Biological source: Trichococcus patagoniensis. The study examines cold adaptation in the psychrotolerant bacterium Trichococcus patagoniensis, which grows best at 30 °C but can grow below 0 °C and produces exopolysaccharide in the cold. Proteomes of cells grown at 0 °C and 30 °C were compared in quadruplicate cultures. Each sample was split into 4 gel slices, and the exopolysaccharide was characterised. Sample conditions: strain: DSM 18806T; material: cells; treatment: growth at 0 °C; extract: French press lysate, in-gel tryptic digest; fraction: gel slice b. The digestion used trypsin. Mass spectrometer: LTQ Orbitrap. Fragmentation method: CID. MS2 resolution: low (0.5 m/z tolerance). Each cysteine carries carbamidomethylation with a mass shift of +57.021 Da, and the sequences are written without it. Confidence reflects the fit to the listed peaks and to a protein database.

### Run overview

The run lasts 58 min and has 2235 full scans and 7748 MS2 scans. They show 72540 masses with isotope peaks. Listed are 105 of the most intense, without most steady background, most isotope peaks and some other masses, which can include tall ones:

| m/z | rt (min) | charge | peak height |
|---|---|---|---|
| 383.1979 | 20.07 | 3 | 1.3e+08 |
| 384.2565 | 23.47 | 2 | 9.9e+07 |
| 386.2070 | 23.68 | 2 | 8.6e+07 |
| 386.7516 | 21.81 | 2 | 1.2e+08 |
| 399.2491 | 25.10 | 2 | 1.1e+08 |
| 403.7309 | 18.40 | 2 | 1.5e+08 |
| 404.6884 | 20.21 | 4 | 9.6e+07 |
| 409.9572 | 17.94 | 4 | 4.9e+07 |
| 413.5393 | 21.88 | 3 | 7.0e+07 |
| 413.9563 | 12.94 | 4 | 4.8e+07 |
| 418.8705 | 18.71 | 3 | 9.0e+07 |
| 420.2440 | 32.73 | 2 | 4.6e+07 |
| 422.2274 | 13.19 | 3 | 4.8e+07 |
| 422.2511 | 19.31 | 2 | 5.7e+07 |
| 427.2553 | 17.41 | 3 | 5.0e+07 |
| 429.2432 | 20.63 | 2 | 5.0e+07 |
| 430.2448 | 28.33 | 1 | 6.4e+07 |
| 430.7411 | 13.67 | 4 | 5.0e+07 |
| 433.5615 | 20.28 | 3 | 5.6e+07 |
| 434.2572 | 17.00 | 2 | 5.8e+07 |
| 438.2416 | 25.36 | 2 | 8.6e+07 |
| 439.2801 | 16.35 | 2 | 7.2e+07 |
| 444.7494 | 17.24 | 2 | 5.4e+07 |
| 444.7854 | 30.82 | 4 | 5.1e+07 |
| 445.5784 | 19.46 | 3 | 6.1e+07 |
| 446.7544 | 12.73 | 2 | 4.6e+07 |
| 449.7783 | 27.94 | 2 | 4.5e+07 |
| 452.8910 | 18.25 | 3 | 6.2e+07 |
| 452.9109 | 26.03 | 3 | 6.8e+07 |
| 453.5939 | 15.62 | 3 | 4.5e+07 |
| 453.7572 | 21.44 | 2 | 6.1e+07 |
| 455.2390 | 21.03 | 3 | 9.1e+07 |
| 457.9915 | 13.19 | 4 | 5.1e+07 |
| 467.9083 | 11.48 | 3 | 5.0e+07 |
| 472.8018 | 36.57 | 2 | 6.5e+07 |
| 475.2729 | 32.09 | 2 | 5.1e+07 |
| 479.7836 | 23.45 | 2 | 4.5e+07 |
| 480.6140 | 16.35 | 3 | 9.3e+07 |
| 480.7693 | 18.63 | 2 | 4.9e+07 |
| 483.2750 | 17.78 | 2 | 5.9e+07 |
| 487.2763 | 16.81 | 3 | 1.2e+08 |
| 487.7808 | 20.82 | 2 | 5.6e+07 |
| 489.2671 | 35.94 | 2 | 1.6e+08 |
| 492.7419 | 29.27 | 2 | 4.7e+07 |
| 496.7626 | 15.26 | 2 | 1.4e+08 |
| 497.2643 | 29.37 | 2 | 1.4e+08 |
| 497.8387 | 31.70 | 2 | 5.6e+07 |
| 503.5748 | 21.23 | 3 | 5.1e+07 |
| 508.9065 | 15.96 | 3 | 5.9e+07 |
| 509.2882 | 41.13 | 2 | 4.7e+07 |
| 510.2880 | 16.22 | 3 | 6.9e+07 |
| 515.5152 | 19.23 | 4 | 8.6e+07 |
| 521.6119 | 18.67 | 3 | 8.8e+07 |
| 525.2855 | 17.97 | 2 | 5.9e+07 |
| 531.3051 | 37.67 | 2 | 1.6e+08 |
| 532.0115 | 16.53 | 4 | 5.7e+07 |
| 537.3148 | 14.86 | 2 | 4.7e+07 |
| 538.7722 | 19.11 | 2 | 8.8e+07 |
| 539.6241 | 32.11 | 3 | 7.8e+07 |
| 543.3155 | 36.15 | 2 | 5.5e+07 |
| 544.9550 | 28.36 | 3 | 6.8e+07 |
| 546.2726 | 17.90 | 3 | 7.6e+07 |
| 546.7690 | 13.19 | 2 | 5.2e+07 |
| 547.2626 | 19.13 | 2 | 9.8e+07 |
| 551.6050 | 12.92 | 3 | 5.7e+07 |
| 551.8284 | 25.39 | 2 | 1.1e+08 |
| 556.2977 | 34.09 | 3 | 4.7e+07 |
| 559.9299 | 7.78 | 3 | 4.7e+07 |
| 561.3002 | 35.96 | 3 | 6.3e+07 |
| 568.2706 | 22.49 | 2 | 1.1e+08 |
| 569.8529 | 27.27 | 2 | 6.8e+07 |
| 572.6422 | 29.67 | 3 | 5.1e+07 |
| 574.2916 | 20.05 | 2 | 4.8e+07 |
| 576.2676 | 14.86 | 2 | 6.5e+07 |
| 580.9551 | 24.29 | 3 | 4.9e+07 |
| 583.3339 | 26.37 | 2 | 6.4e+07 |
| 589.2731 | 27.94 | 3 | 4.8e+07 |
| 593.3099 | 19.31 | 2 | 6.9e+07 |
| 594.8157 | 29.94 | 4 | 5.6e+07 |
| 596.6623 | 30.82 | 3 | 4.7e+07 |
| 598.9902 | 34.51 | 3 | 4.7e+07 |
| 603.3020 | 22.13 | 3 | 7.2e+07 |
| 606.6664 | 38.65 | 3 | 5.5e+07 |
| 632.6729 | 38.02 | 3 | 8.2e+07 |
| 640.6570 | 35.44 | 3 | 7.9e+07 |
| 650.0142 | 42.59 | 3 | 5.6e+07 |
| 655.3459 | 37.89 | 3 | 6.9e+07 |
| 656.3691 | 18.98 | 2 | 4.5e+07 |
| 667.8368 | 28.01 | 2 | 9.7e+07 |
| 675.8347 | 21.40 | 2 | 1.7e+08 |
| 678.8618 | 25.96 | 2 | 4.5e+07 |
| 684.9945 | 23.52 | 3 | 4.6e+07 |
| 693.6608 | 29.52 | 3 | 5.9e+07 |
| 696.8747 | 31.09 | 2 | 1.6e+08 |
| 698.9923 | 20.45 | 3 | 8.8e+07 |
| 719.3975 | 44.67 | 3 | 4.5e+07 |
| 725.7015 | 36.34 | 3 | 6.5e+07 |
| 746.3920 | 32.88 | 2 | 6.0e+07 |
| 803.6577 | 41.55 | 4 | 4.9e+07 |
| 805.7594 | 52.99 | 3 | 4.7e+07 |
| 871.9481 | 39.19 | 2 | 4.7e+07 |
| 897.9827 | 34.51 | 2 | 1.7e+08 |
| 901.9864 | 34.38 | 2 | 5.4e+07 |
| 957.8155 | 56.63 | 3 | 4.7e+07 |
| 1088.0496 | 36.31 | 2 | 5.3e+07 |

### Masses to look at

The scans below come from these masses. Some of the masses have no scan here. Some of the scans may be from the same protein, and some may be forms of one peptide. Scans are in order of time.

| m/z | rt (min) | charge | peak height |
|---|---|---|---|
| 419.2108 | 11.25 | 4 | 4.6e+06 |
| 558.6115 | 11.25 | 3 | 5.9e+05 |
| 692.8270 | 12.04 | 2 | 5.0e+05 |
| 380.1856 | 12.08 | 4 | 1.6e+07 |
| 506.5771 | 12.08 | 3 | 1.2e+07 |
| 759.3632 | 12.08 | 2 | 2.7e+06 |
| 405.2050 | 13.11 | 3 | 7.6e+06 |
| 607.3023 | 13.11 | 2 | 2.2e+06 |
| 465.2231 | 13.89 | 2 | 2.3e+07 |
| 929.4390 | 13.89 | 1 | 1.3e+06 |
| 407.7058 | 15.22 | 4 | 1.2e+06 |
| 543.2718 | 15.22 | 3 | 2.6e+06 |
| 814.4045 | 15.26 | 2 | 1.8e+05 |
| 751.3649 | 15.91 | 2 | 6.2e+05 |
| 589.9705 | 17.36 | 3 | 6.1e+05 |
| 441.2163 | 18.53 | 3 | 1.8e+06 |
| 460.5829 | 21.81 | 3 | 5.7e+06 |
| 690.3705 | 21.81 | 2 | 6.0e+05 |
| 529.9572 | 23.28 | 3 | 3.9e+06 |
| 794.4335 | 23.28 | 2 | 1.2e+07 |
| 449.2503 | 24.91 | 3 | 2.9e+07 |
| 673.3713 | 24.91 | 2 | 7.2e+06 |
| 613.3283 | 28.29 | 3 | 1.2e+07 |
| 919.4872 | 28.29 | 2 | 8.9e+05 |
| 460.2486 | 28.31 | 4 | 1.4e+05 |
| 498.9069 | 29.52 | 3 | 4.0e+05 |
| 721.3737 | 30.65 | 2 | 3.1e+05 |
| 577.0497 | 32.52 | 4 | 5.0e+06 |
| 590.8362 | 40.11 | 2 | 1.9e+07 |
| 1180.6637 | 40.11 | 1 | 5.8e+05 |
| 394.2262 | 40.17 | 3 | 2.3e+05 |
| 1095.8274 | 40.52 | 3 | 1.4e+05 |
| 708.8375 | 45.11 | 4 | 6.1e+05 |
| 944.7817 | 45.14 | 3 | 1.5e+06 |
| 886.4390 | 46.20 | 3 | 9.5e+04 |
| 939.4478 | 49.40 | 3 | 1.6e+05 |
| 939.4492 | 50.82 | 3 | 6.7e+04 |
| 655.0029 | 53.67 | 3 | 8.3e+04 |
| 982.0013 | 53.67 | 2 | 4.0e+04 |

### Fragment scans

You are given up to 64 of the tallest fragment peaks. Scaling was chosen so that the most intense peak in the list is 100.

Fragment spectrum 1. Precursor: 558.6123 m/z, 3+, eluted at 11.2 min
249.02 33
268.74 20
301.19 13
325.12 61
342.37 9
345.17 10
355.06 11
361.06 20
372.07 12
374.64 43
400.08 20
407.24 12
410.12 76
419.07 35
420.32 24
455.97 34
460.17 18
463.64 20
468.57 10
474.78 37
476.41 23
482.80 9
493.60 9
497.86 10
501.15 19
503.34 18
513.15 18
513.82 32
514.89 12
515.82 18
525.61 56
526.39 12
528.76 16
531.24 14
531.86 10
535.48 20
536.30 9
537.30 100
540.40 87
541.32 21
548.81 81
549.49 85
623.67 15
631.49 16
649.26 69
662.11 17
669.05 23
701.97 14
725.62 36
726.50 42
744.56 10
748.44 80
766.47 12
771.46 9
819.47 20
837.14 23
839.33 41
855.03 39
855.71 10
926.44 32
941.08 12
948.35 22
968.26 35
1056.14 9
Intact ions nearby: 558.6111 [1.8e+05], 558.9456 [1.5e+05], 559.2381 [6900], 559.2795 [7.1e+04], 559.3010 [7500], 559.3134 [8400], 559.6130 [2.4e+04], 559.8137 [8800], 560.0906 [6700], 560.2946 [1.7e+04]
Peak assignments: 669.05 y_6, 726.50 y_7 +G, 926.44 y_9 +AE, 463.64 y_9^2, 513.15 y_10^2 +V, 407.24 b_3 +RLH, 268.74 b_4^2 +E, 649.26 b_5 +I, 325.12 b_5^2, 748.44 b_6 +V, 374.64 b_6^2, 819.47 b_7 +A, 410.12 b_7^2, 948.35 b_8 +E, 474.78 b_8^2, 503.34 b_9^2 +G, 531.86 b_10^2 +G
Match: RLHEIVAEGGM[Oxidation]THHA
Conf.: almost certain
Protein: V-type ATP synthase alpha chain (atpA, A0A2T5IRF4)

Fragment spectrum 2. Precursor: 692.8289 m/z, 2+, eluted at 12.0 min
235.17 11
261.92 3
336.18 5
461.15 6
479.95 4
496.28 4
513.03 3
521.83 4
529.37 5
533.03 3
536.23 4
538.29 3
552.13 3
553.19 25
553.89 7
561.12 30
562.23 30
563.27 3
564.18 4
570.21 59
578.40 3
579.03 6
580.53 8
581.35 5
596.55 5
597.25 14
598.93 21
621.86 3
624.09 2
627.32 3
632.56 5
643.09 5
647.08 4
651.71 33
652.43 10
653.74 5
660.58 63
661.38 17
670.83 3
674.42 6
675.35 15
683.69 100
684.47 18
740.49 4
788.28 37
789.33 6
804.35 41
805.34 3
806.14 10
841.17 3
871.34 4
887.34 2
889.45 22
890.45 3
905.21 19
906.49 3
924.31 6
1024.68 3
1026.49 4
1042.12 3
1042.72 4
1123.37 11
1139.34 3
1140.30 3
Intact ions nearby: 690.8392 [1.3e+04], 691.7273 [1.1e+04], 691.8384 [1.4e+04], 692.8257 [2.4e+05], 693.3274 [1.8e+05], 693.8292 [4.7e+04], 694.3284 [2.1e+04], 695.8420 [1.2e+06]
Peak assignments: 461.15 y_4, 804.35 y_7 +PM[Oxidation]V, 905.21 y_8 +T, 521.83 y_9^2 +H, 1139.34 y_10 +P, 570.21 y_10^2, 627.32 y_11^2 +N, 924.31 b_8, 887.34 y_8-18, 561.12 y_10-18^2, 564.18 b_5-17, 553.19 a_5, 683.69 precursor-18^2, 805.34 y_7 iso1, 1140.30 y_10 iso1
Match: MNPHTPM[Oxidation]VTGQR
Conf.: more likely than not
Other candidates: M[Oxidation]NPHTPMVTGQR (less likely)
Protein: V-type ATP synthase alpha chain (atpA, A0A2T5IRF4)

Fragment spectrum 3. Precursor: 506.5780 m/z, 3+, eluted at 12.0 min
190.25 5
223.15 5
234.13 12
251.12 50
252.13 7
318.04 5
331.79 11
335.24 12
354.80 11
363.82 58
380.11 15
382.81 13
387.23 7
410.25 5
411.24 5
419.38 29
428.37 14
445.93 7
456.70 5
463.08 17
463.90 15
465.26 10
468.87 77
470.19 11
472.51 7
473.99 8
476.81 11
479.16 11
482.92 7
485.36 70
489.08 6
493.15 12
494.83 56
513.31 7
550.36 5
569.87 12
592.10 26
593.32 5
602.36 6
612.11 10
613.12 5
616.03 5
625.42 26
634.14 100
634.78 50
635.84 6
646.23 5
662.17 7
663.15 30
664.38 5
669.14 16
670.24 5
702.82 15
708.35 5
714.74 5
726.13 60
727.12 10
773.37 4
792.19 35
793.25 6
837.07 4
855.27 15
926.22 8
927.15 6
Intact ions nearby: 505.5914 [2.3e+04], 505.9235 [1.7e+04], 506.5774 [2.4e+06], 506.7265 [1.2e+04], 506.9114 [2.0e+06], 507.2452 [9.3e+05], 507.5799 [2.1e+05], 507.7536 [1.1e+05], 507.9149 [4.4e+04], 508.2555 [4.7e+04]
Relative to scan 1, this peptide measures about 156.10 Da lighter. Recurring here: scan 1's y_6, y_7, y_9 and y_10^2. Shifted by that mass: scan 1's b_3 to 251.12 (b_2 here), b_5 to 493.15 (b_4 here), b_6 to 592.10 (b_5 here), b_7 to 663.15 (b_6 here), b_8 to 792.19 (b_7 here).
Peak assignments: 465.26 y_4, 612.11 y_5 +M[Oxidation], 669.14 y_6 +G, 335.24 y_6^2, 726.13 y_7 +G, 855.27 y_8 +E, 428.37 y_8^2, 926.22 y_9 +A, 513.31 y_10^2 +V, 569.87 y_11^2 +I, 634.14 y_12^2 +E, 702.82 y_13^2 +H, 468.87 y_13^3, 251.12 b_2 +LH, 380.11 b_3 +E, 493.15 b_4 +I, 592.10 b_5 +V, 663.15 b_6 +A, 792.19 b_7 +E, 714.74 b_13^2, 476.81 b_13^3, 354.80 y_7-18^2, 625.42 y_12-18^2, 223.15 a_2, 363.82 y_7^2 or y_3, 613.12 y_5 iso1, 670.24 y_6 iso1, 727.12 y_7 iso1, 793.25 b_7 iso1, 927.15 y_9 iso1
Match: LHEIVAEGGM[Oxidation]THHA
Conf.: almost certain
Protein: V-type ATP synthase alpha chain (atpA, A0A2T5IRF4)

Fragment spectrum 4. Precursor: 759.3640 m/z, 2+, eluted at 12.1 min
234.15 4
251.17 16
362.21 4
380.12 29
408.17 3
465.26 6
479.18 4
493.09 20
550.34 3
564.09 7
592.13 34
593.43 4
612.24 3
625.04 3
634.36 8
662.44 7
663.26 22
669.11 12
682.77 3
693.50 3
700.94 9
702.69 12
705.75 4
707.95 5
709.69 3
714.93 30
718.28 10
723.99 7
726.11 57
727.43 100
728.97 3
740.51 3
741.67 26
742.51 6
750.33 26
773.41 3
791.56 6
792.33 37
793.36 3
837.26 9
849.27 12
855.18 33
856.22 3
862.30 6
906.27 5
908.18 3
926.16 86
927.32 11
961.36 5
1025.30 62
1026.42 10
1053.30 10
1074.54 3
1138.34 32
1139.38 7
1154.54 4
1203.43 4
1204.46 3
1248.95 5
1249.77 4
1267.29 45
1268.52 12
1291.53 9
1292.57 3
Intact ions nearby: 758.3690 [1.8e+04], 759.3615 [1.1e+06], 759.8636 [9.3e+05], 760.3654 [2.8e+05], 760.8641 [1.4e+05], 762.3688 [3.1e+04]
Same neutral mass as scan 3, in a different charge state and at about the same time. Recurring here: scan 3's b_13^2, y_5, y_6, y_7, y_8, y_9, y_12^2 and y_13^2.
Peak assignments: 612.24 y_5, 669.11 y_6 +G, 726.11 y_7 +G, 855.18 y_8 +E, 926.16 y_9 +A, 1025.30 y_10 +V, 1138.34 y_11 +I, 1267.29 y_12 +E, 634.36 y_12^2, 702.69 y_13^2 +H, 251.17 b_2 +LH, 380.12 b_3 +E, 493.09 b_4 +I, 592.13 b_5 +V, 663.26 b_6 +A, 792.33 b_7 +E, 849.27 b_8 +G, 906.27 b_9 +G, 1053.30 b_10 +M[Oxidation], 1154.54 b_11 +T, 1291.53 b_12 +H, 714.93 b_13^2 +H, 837.26 y_8-18, 908.18 y_9-18, 750.33 precursor-18^2, 793.36 b_7 iso1, 856.22 y_8 iso1, 927.32 y_9 iso1, 1026.42 y_10 iso1, 1139.38 y_11 iso1, 1292.57 b_12 iso1
Match: LHEIVAEGGM[Oxidation]THHA
Conf.: almost certain
Protein: V-type ATP synthase alpha chain (atpA, A0A2T5IRF4)

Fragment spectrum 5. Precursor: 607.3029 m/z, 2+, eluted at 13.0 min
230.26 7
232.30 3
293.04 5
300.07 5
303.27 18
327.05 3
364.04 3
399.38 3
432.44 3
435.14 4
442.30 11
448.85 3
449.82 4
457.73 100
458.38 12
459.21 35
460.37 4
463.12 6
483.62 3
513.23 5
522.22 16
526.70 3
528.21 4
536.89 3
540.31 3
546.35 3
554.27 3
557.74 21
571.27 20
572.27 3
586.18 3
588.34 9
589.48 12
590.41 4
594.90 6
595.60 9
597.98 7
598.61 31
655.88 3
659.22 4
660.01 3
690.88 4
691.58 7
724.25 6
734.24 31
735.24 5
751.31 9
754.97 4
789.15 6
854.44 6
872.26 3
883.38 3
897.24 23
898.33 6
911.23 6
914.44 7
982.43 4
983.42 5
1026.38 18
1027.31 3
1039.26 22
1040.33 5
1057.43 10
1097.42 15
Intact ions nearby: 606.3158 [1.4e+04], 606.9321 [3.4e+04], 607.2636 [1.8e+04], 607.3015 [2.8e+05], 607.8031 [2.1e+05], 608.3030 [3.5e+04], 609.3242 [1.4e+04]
Peak assignments: 303.27 y_3 +AGR, 459.21 y_4 +R, 588.34 y_5 +E, 751.31 y_6 +Y, 914.44 y_7 +Y, 457.73 y_7^2, 522.22 y_8^2 +E, 557.74 y_9^2 +A, 300.07 b_3 +VAE, 463.12 b_4 +Y, 982.43 b_8, 442.30 y_4-17, 571.27 y_5-17, 734.24 y_6-17, 1026.38 y_8-17, 1097.42 y_9-17, 435.14 a_4, 883.38 a_7, 598.61 precursor-18^2, 460.37 y_4 iso1, 572.27 y_5-17 iso1, 735.24 y_6-17 iso1, 1027.31 y_8-17 iso1
Match: VAEYYERAGR
Conf.: almost certain
Protein: V-type ATP synthase alpha chain (atpA, A0A2T5IRF4)

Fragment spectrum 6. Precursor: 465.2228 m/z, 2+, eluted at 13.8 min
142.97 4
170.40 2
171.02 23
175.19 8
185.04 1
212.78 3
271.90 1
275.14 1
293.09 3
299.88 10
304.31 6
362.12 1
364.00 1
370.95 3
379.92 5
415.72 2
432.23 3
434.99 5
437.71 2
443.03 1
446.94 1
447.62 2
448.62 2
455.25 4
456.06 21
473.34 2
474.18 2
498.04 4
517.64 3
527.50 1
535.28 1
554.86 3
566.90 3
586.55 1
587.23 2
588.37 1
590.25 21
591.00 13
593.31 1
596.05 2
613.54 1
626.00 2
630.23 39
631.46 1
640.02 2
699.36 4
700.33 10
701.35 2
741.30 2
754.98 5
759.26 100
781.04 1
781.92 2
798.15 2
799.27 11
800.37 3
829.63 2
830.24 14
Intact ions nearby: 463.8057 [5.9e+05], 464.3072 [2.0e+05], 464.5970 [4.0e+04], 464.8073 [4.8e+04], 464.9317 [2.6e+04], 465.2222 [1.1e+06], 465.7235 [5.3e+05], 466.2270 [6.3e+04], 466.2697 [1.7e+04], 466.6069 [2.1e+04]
Compared with scan 5, this peptide measures about 284.16 Da lighter. The peaks in common include that scan's b_3. Shifted by that mass: that scan's y_4 to 175.19 (y_1 here), y_7 to 630.23 (y_4 here).
Peak assignments: 175.19 y_1 +R, 630.23 y_4 +YYE, 759.26 y_5 +E, 830.24 y_6 +A, 171.02 b_2 +VA, 299.88 b_3 +E, 741.30 y_5-18, 142.97 a_2, 456.06 precursor-18^2
Match: VAEYYER
Conf.: almost certain
Protein: V-type ATP synthase alpha chain (atpA, A0A2T5IRF4)

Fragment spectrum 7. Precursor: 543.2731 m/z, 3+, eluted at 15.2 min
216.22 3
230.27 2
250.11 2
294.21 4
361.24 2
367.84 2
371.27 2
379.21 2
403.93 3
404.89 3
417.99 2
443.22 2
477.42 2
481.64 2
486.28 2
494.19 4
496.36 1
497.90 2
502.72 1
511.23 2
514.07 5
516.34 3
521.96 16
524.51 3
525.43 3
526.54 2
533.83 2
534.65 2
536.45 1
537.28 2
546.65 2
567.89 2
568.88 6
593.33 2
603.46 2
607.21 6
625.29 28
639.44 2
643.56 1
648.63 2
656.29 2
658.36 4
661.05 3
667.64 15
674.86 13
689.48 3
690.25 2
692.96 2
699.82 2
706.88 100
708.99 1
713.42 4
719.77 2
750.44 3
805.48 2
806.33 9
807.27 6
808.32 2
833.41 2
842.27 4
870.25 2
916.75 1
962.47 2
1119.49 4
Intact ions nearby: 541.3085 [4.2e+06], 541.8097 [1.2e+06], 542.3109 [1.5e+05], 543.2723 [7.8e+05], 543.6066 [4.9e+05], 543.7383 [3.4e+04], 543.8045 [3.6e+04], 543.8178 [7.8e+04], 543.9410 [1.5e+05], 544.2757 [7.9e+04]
Peak assignments: 294.21 y_2 +M[Oxidation]K, 494.19 y_4 +AE, 607.21 y_5 +L, 568.88 y_9^2, 625.29 y_10^2 +I, 706.88 y_11^2 +Y, 216.22 b_2 +SK, 511.23 b_8^2, 567.89 b_9^2 +L, 667.64 b_11^2 +AE
Match: SKYIREEDLAEM[Oxidation]K
Conf.: almost certain
Protein: V-type ATP synthase alpha chain (atpA, A0A2T5IRF4)

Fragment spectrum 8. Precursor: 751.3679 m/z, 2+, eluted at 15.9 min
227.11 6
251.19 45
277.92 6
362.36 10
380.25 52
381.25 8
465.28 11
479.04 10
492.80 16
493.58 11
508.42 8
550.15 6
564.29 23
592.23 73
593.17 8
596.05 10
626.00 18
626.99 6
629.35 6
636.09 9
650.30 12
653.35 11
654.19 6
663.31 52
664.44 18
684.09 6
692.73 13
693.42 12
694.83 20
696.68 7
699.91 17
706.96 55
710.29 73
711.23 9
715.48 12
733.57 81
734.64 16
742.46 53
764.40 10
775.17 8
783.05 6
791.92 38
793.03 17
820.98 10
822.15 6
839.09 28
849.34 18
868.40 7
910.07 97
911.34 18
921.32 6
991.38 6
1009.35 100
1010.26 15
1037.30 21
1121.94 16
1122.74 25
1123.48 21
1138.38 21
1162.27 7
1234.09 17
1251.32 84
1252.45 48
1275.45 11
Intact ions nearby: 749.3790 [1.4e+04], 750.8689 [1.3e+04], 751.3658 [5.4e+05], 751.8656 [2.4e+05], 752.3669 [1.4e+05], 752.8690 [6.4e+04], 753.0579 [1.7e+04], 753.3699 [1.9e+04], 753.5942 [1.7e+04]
Compared with scan 3, the neutral mass is about 15.99 Da lighter. Recurring here: that scan's b_2, b_3, b_5 and b_6. Moved by the same mass, divided by the ion's charge: scan 3's b_13^2 to 706.96, y_5 to 596.05, y_6 to 653.35, y_7 to 710.29, y_8 to 839.09.
Peak assignments: 227.11 y_2 +HA, 596.05 y_5 +MTH, 653.35 y_6 +G, 710.29 y_7 +G, 839.09 y_8 +E, 910.07 y_9 +A, 1009.35 y_10 +V, 1251.32 y_12 +EI, 694.83 y_13^2 +H, 251.19 b_2 +LH, 380.25 b_3 +E, 592.23 b_5 +IV, 663.31 b_6 +A, 849.34 b_8 +EG, 1037.30 b_10 +GM, 1138.38 b_11 +T, 1275.45 b_12 +H, 706.96 b_13^2 +H, 991.38 y_10-18, 564.29 a_5, 465.28 y_4 or a_4, 742.46 precursor-18^2, 381.25 b_3 iso1, 593.17 b_5 iso1, 654.19 y_6 iso1, 664.44 b_6 iso1, 711.23 y_7 iso1, 1010.26 y_10 iso1, 1252.45 y_12 iso1
Match: LHEIVAEGGMTHHA
Conf.: almost certain
Protein: V-type ATP synthase alpha chain (atpA, A0A2T5IRF4)

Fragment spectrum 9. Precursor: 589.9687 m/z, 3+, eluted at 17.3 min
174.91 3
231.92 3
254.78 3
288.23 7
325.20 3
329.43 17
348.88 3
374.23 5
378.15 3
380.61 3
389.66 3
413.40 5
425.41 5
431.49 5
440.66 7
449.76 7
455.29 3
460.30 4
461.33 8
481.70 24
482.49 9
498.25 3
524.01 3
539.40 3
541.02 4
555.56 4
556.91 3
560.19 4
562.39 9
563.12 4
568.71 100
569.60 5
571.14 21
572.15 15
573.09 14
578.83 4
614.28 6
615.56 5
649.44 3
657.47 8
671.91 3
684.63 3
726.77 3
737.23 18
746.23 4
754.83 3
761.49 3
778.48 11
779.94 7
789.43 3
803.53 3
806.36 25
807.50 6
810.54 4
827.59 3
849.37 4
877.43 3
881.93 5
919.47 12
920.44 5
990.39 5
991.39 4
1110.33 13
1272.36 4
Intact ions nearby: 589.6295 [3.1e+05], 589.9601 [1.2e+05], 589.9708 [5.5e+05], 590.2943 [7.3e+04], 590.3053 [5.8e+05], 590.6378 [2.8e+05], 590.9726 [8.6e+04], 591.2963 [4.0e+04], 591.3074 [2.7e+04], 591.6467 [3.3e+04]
Peak assignments: 374.23 y_3 +NIK, 649.44 y_5 +M[Oxidation]K, 325.20 y_5^2, 778.48 y_6 +E, 849.37 y_7 +A, 425.41 y_7^2, 481.70 y_8^2 +L, 539.40 y_9^2 +D, 562.39 b_4, 806.36 b_6 +ED, 919.47 b_7 +L, 460.30 b_7^2, 560.19 b_9^2 +AE, 754.83 b_12^2 +M[Oxidation]KN, 789.43 b_6-17, 807.50 b_6 iso1, 920.44 b_7 iso1
Match: YIREEDLAEM[Oxidation]KNIK
Conf.: almost certain
Protein: V-type ATP synthase alpha chain (atpA, A0A2T5IRF4)

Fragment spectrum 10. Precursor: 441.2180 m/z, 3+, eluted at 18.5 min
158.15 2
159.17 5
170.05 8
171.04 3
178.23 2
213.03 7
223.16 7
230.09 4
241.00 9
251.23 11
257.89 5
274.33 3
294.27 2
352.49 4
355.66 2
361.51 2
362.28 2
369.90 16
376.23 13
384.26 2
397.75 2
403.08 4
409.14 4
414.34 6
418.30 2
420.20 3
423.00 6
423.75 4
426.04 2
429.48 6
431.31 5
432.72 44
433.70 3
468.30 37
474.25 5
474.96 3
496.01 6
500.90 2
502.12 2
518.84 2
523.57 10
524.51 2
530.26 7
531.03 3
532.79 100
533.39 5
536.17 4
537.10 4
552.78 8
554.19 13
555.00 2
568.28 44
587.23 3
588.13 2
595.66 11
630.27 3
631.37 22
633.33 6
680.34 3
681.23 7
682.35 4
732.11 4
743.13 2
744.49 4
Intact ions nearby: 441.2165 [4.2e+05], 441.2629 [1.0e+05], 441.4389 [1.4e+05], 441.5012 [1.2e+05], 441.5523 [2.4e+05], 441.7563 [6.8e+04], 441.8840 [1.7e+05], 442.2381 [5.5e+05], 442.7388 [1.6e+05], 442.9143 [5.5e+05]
Peak assignments: 376.23 y_6^2, 251.23 y_6^3, 432.72 y_7^2 +L, 468.30 y_8^2 +A, 532.79 y_9^2 +E, 568.28 y_10^2 +A
Match: WAEALREM[Oxidation]SGR
Conf.: almost certain
Protein: V-type ATP synthase alpha chain (atpA, A0A2T5IRF4)

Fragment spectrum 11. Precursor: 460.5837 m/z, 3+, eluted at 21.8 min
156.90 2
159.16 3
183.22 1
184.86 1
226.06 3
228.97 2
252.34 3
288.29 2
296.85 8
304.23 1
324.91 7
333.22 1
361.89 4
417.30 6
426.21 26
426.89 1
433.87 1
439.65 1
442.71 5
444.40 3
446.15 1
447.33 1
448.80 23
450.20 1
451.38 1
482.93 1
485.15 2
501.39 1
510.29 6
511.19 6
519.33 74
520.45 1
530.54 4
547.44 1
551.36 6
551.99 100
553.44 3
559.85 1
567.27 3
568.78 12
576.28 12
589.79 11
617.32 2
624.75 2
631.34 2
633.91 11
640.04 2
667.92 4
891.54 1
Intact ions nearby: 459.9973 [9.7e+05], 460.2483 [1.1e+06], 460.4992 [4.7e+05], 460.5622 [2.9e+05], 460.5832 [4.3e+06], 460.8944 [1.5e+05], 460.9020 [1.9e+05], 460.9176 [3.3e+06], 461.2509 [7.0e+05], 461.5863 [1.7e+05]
Peak assignments: 361.89 y_6^2, 426.21 y_7^2 +E, 519.33 y_8^2 +W, 568.78 y_9^2 +V, 553.44 b_9^2, 417.30 y_7-18^2, 510.29 y_8-18^2, 226.06 b_2-18, 511.19 b_4-18, 159.16 W immonium
Match: ENVWEFKATKK
Conf.: almost certain
Protein: V-type ATP synthase alpha chain (atpA, A0A2T5IRF4)

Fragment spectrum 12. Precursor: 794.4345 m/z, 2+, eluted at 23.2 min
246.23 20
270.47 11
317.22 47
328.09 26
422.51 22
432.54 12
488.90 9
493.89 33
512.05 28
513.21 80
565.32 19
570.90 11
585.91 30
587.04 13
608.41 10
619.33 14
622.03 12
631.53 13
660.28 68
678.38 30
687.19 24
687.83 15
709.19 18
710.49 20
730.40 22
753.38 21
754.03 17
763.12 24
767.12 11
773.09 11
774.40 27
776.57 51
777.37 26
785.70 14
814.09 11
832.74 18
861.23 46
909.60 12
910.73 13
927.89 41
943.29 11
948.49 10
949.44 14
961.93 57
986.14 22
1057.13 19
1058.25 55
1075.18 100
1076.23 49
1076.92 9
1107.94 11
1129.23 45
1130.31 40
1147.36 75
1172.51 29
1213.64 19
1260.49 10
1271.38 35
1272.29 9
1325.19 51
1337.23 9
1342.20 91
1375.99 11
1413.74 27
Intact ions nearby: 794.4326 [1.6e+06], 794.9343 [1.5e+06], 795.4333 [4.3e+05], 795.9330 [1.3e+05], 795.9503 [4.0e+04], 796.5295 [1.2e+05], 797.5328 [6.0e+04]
Peak assignments: 246.23 y_2 +AR, 317.22 y_3 +A, 513.21 y_5 +PV, 660.28 y_6 +M[Oxidation], 774.40 y_7 +N, 861.23 y_8 +S, 1147.36 y_11 +ANT, 1260.49 y_12 +I, 687.19 y_13^2 +L, 328.09 b_3 +TIL, 512.05 b_5 +IA, 1075.18 b_10, 1172.51 b_11 +P, 1271.38 b_12 +V, 1413.74 b_14 +AA, 608.41 b_6-18, 709.19 b_7-18, 1272.29 b_12 iso1
Match: TILIANTSNM[Oxidation]PVAAR
Conf.: almost certain
Protein: V-type ATP synthase alpha chain (atpA, A0A2T5IRF4)

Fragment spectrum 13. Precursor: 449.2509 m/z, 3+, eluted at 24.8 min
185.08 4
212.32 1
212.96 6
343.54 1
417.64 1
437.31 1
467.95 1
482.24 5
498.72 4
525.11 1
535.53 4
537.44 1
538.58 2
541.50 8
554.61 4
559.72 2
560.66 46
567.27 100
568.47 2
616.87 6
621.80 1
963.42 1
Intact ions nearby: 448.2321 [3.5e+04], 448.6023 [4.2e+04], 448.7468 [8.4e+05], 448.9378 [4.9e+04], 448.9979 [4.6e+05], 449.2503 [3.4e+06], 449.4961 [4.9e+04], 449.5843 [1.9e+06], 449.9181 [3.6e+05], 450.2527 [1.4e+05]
Peak assignments: 963.42 y_8, 482.24 y_8^2, 567.27 y_10^2 +GI, 616.87 y_11^2 +V, 212.96 b_2 +LV, 185.08 a_2
Match: LVGIESLSEKDR
Conf.: highly likely
Protein: V-type ATP synthase alpha chain (atpA, A0A2T5IRF4)

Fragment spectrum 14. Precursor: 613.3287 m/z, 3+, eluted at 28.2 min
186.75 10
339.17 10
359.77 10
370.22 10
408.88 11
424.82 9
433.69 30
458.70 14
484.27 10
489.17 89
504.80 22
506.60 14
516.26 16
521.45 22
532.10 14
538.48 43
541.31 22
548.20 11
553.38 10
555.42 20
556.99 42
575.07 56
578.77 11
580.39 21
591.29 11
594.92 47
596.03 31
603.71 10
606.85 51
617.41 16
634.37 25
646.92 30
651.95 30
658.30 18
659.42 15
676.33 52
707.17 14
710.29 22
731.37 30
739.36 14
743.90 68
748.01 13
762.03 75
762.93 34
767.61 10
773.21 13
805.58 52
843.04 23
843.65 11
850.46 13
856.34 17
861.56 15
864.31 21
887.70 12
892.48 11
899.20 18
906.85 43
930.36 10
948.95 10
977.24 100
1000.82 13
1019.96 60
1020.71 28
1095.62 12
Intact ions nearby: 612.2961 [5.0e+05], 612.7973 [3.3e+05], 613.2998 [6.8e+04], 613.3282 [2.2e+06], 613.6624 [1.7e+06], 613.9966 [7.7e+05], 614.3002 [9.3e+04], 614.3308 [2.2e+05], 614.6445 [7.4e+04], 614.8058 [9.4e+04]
Peak assignments: 861.56 y_8, 864.31 b_9, 489.17 b_10^2 +I, 731.37 b_15^2
Match: VGDHVIAGDIVGTVQETK
Conf.: highly likely
Protein: V-type ATP synthase alpha chain (atpA, A0A2T5IRF4)

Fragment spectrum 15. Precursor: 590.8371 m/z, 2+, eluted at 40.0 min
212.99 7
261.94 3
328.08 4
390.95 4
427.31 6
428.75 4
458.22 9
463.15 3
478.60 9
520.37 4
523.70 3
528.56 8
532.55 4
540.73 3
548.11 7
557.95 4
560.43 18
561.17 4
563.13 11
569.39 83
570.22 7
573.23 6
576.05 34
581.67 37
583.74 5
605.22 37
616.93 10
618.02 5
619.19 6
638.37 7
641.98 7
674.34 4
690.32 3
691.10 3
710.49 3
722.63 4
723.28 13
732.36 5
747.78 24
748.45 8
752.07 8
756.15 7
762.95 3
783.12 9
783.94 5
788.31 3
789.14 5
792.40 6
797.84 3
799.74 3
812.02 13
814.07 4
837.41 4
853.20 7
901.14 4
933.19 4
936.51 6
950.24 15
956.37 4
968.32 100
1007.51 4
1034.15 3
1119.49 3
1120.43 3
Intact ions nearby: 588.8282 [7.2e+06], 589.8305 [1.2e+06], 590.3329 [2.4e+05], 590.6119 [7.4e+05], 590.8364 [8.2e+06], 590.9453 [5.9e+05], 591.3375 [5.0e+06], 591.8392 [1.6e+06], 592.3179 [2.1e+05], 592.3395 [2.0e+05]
Peak assignments: 458.22 y_4, 605.22 y_5 +F, 853.20 y_7 +TF, 968.32 y_8 +D, 212.99 b_2 +VI, 328.08 b_3 +D, 576.05 b_5 +TF, 723.28 b_6 +F, 950.24 y_8-18, 581.67 precursor-18^2
Match: VIDTFFPITK
Conf.: almost certain
Protein: V-type ATP synthase alpha chain (atpA, A0A2T5IRF4)

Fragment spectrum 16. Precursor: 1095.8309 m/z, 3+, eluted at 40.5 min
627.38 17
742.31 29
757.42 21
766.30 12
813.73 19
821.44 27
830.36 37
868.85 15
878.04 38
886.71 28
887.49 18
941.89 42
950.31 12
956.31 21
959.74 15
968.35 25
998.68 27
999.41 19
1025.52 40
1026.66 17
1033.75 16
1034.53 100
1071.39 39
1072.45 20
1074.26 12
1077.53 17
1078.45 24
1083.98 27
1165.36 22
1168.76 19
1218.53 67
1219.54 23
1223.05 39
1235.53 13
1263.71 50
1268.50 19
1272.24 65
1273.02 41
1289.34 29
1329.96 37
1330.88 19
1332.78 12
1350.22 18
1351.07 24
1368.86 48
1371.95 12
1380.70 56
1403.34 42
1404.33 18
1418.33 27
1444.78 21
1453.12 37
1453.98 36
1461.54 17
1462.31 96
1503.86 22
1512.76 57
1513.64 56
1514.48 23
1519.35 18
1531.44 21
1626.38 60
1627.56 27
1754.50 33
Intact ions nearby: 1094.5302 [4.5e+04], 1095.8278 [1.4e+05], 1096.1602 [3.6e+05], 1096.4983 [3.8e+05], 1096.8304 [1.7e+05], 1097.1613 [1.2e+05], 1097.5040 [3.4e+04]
Peak assignments: 627.38 y_5, 742.31 y_6 +D, 956.31 y_8 +DV, 1071.39 y_9 +D, 1218.53 y_10 +F, 1289.34 y_11 +A, 1403.34 y_12 +N, 1531.44 y_13 +Q, 766.30 y_13^2, 830.36 y_14^2 +Q, 886.71 y_15^2 +L, 968.35 y_16^2 +Y, 1168.76 y_19^2 +RED, 1268.50 y_21^2 +SL, 1368.86 y_23^2 +AE, 1418.33 y_24^2 +V, 1519.35 y_26^2 +MA, 950.31 b_9, 1235.53 b_11 +RE, 757.42 b_13^2 +DY, 813.73 b_14^2 +L, 1754.50 b_15 +Q, 878.04 b_15^2, 941.89 b_16^2 +Q, 998.68 b_17^2 +N, 1034.53 b_18^2 +A, 1165.36 b_20^2 +FD, 1223.05 b_21^2 +D, 1329.96 b_23^2 +VD, 1380.70 b_24^2 +T, 1462.31 b_25^2 +Y, 1512.76 b_26^2 +T, 821.44 y_14-18^2, 1444.78 y_25-18^2, 868.85 b_15-18^2, 1078.45 a_10, 1025.52 b_18-18^2 or y_17^2, 1072.45 y_9 iso1, 1219.54 y_10 iso1, 1404.33 y_12 iso1
Match: M[Oxidation]TMAVAESLREDYLQQNAFDDVDTYTSR
Conf.: more likely than not
Other candidates: MTM[Oxidation]AVAESLREDYLQQNAFDDVDTYTSR (less likely)
Protein: V-type ATP synthase alpha chain (atpA, A0A2T5IRF4)

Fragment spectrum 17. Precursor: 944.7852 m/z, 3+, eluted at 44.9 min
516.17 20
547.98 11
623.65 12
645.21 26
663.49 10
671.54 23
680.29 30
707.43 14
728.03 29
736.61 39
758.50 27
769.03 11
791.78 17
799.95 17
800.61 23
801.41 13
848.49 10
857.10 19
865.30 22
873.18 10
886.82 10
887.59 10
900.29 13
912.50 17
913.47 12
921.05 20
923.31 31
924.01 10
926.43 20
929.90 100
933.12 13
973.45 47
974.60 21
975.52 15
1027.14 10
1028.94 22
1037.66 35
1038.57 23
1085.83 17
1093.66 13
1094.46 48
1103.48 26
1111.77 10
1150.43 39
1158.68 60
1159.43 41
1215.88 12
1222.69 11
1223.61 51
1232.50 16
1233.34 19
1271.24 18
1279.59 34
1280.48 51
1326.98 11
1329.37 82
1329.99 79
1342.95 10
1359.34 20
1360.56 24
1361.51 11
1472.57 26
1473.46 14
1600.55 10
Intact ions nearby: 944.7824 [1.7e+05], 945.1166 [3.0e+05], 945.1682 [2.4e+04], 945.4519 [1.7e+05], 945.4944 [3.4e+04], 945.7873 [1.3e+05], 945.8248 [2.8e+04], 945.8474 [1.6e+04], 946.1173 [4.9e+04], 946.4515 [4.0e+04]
Peak assignments: 516.17 y_4, 645.21 y_5 +E, 758.50 y_6 +L, 1103.48 y_9 +ESE, 1232.50 y_10 +E, 1360.56 y_11 +Q, 623.65 b_10^2, 680.29 b_11^2 +L, 1472.57 b_12 +L, 736.61 b_12^2, 1600.55 b_13 +Q, 865.30 b_14^2 +E, 929.90 b_15^2 +E, 973.45 b_16^2 +S, 1037.66 b_17^2 +E, 1094.46 b_18^2 +L, 1158.68 b_19^2 +E, 1223.61 b_20^2 +E, 1329.37 b_22^2 +IV, 791.78 b_13-18^2, 921.05 b_15-18^2, 1028.94 y_17^2 or b_17-18^2, 1150.43 b_19-18^2 or b_19-17^2, 1280.48 y_21^2 or b_21^2, 1361.51 y_11 iso1, 1473.46 b_12 iso1
Match: WSEM[Oxidation]VQHAM[Oxidation]NLLQEESELEEIVR
Conf.: almost certain
Protein: V-type ATP synthase alpha chain (atpA, A0A2T5IRF4)

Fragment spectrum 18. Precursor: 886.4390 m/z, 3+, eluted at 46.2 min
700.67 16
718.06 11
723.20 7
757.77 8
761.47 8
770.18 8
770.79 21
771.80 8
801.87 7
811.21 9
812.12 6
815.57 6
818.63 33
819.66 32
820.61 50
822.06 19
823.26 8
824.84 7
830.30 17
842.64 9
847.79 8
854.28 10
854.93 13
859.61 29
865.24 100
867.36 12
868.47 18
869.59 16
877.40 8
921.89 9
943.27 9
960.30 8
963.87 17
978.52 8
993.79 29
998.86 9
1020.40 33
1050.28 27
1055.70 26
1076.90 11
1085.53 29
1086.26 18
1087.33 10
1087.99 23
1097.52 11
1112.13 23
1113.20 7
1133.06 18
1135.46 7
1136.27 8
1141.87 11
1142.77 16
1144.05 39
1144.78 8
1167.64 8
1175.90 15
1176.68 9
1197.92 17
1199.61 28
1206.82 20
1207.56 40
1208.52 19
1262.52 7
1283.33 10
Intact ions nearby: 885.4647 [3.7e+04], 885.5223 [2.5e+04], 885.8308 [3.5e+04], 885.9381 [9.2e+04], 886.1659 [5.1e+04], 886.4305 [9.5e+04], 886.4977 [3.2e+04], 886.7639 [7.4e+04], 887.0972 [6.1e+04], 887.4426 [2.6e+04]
Peak assignments: 921.89 y_15^2, 978.52 y_16^2 +L, 1144.05 y_19^2 +LAM[Oxidation], 815.57 b_7, 1167.64 b_20-18^2
Match: NKQLAM[Oxidation]LDM[Oxidation]ILDFETEAREAMR
Conf.: more likely than not
Other candidates: NKQLAM[Oxidation]LDMILDFETEAREAM[Oxidation]R (less likely)
Protein: V-type ATP synthase alpha chain (atpA, A0A2T5IRF4)

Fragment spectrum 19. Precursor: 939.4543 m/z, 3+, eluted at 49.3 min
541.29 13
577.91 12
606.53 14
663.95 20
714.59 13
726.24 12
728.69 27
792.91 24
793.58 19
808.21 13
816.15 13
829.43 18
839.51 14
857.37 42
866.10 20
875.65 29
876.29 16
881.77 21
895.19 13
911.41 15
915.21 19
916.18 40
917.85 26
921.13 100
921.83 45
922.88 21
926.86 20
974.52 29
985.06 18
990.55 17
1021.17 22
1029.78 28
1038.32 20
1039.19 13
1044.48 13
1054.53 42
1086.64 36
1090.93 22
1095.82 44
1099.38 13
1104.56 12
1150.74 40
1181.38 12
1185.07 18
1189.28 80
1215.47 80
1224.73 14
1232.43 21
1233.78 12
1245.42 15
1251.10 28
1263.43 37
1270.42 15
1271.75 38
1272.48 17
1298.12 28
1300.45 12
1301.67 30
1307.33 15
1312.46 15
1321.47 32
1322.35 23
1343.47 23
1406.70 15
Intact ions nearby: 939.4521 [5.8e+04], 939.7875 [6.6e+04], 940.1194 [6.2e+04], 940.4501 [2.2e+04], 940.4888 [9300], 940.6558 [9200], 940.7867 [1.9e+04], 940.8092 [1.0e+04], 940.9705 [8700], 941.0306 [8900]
Against scan 17, the neutral mass is about 15.99 Da lighter. Recurring here: that scan's y_10. Moved by the same mass, divided by the ion's charge: scan 17's b_14^2 to 857.37, b_15^2 to 921.83, b_18^2 to 1086.64, b_19^2 to 1150.74, b_20^2 to 1215.47.
Peak assignments: 974.52 y_8, 1232.43 y_10 +EE, 916.18 y_15^2, 1343.47 b_11, 792.91 b_13^2 +LQ, 857.37 b_14^2 +E, 921.83 b_15^2 +E, 1086.64 b_18^2 +SEL, 1150.74 b_19^2 +E, 1215.47 b_20^2 +E, 1321.47 b_22^2 +IV, 1099.38 b_9-17, 1272.48 y_21^2 or b_21^2
Match: WSEM[Oxidation]VQHAMNLLQEESELEEIVR
Conf.: more likely than not
Other candidates: WSEMVQHAM[Oxidation]NLLQEESELEEIVR (less likely)
Protein: V-type ATP synthase alpha chain (atpA, A0A2T5IRF4)

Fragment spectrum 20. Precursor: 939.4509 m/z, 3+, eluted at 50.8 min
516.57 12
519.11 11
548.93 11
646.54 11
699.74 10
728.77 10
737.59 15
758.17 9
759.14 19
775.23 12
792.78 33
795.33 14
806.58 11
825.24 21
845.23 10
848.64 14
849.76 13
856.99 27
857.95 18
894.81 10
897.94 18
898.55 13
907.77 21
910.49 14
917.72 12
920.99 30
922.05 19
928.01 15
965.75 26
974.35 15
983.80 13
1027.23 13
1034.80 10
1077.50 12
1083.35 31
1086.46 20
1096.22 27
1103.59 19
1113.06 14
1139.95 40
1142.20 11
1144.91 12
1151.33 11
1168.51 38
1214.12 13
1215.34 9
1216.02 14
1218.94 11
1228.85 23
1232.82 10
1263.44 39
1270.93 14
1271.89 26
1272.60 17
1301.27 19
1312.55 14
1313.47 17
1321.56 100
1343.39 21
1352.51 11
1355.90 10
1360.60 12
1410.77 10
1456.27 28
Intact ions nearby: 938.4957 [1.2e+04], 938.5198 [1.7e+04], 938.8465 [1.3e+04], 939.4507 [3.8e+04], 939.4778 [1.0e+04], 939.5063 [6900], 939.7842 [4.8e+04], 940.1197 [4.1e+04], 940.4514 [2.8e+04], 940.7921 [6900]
Against scan 17, the neutral mass is about 16.00 Da lighter. The peaks in common include scan 17's y_6 and y_11. Moved by the same mass, divided by the ion's charge: scan 17's b_18^2 to 1086.46, b_22^2 to 1321.56.
Peak assignments: 758.17 y_6, 974.35 y_8 +SE, 1360.60 y_11 +QEE, 737.59 y_12^2 +L, 1343.39 b_11, 792.78 b_13^2 +LQ, 1086.46 b_18^2, 1321.56 b_22^2, 1083.35 y_18-18^2, 1312.55 b_22-18^2, 1271.89 y_21^2 or b_21^2
Match: WSEMVQHAM[Oxidation]NLLQEESELEEIVR
Conf.: highly likely
Other candidates: WSEM[Oxidation]VQHAMNLLQEESELEEIVR (less likely)
Protein: V-type ATP synthase alpha chain (atpA, A0A2T5IRF4)

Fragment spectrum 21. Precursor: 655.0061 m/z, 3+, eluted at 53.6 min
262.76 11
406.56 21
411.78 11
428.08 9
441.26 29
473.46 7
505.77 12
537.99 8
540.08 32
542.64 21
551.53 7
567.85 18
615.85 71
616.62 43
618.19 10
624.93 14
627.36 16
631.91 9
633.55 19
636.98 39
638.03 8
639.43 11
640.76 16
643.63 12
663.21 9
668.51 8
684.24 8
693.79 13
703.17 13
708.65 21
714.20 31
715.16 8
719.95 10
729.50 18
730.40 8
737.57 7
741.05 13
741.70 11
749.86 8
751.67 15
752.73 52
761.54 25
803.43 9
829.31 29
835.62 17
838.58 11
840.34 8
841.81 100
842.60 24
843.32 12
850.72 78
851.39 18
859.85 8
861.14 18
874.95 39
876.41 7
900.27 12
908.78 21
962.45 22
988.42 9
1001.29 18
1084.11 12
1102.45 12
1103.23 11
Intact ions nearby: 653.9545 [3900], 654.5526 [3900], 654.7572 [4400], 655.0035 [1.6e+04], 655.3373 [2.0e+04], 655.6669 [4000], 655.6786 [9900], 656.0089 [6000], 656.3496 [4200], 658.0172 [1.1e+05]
Peak assignments: 441.26 y_3 +FM[Oxidation]K, 540.08 y_4 +V, 627.36 y_5 +S, 714.20 y_6 +S, 861.14 y_7 +F, 962.45 y_8 +T, 567.85 y_10^2 +TA, 729.50 y_13^2 +PLI, 850.72 y_16^2 +DGA, 829.31 b_8, 1001.29 b_10 +TA, 1102.45 b_11 +T, 551.53 b_11^2, 835.62 b_16^2, 908.78 b_17^2 +M[Oxidation], 843.32 y_7-18, 841.81 y_16-18^2, 752.73 b_15-18^2, 715.16 y_6 iso1
Match: YVDGAPLITATFSSVFM[Oxidation]K
Conf.: almost certain
Protein: Uncharacterized protein DUF4878 (C8U37_10853, A0A2T5IKY1)

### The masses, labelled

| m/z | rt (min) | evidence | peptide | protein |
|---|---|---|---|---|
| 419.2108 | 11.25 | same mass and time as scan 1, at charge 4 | RLHEIVAEGGM[Oxidation]THHA | atpA |
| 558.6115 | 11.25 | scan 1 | RLHEIVAEGGM[Oxidation]THHA | atpA |
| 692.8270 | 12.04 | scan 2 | MNPHTPM[Oxidation]VTGQR (site uncertain) | atpA |
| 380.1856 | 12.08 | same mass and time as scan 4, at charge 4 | LHEIVAEGGM[Oxidation]THHA | atpA |
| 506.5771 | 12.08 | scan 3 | LHEIVAEGGM[Oxidation]THHA | atpA |
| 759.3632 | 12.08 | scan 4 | LHEIVAEGGM[Oxidation]THHA | atpA |
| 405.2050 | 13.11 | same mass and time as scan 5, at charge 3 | VAEYYERAGR | atpA |
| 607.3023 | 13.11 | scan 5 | VAEYYERAGR | atpA |
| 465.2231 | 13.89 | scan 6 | VAEYYER | atpA |
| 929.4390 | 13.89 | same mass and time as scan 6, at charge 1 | VAEYYER | atpA |
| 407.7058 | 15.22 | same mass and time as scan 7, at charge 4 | SKYIREEDLAEM[Oxidation]K | atpA |
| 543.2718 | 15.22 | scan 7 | SKYIREEDLAEM[Oxidation]K | atpA |
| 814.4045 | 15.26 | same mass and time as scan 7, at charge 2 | SKYIREEDLAEM[Oxidation]K | atpA |
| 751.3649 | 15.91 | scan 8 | LHEIVAEGGMTHHA | atpA |
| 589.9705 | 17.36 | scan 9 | YIREEDLAEM[Oxidation]KNIK | atpA |
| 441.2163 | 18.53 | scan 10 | WAEALREM[Oxidation]SGR | atpA |
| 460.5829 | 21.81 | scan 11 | ENVWEFKATKK | atpA |
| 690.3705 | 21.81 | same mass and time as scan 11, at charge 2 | ENVWEFKATKK | atpA |
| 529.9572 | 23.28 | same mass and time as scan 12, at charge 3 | TILIANTSNM[Oxidation]PVAAR | atpA |
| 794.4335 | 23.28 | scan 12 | TILIANTSNM[Oxidation]PVAAR | atpA |
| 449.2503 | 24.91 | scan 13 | LVGIESLSEKDR | atpA |
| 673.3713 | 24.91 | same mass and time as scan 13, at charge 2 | LVGIESLSEKDR | atpA |
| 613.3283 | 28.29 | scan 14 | VGDHVIAGDIVGTVQETK | atpA |
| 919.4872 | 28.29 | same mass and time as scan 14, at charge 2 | VGDHVIAGDIVGTVQETK | atpA |
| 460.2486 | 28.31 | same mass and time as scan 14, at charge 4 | VGDHVIAGDIVGTVQETK | atpA |
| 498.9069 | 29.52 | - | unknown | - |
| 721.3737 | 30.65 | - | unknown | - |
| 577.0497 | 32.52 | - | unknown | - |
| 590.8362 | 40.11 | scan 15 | VIDTFFPITK | atpA |
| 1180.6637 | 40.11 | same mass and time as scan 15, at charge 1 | VIDTFFPITK | atpA |
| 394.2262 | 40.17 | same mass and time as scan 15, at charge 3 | VIDTFFPITK | atpA |
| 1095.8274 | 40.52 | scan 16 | M[Oxidation]TMAVAESLREDYLQQNAFDDVDTYTSR (site uncertain) | atpA |
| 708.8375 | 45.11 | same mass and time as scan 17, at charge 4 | WSEM[Oxidation]VQHAM[Oxidation]NLLQEESELEEIVR | atpA |
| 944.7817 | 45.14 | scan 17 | WSEM[Oxidation]VQHAM[Oxidation]NLLQEESELEEIVR | atpA |
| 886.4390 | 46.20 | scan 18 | NKQLAM[Oxidation]LDM[Oxidation]ILDFETEAREAMR (site uncertain) | atpA |
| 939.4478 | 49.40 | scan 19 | WSEM[Oxidation]VQHAMNLLQEESELEEIVR (site uncertain) | atpA |
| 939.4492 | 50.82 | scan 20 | WSEMVQHAM[Oxidation]NLLQEESELEEIVR (site uncertain) | atpA |
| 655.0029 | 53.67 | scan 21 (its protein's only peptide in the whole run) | YVDGAPLITATFSSVFM[Oxidation]K | Uncharacterized protein DUF4878 (A0A2T5IKY1) (rests on one peptide) |
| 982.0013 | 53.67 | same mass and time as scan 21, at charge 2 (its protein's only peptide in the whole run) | YVDGAPLITATFSSVFM[Oxidation]K | Uncharacterized protein DUF4878 (A0A2T5IKY1) (rests on one peptide) |

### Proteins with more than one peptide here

- Scans 1, 2, 3, 4, 5, 6, 7, 8, 9, 10, 11, 12, 13, 14, 15, 16, 17, 18, 19 and 20: 16 peptides of V-type ATP synthase alpha chain (atpA, A0A2T5IRF4). These scans cover residues 115-143, 203-224, 289-303, 334-344, 362-371, 453-537, 559-574 and 580-594 of its 594 residues.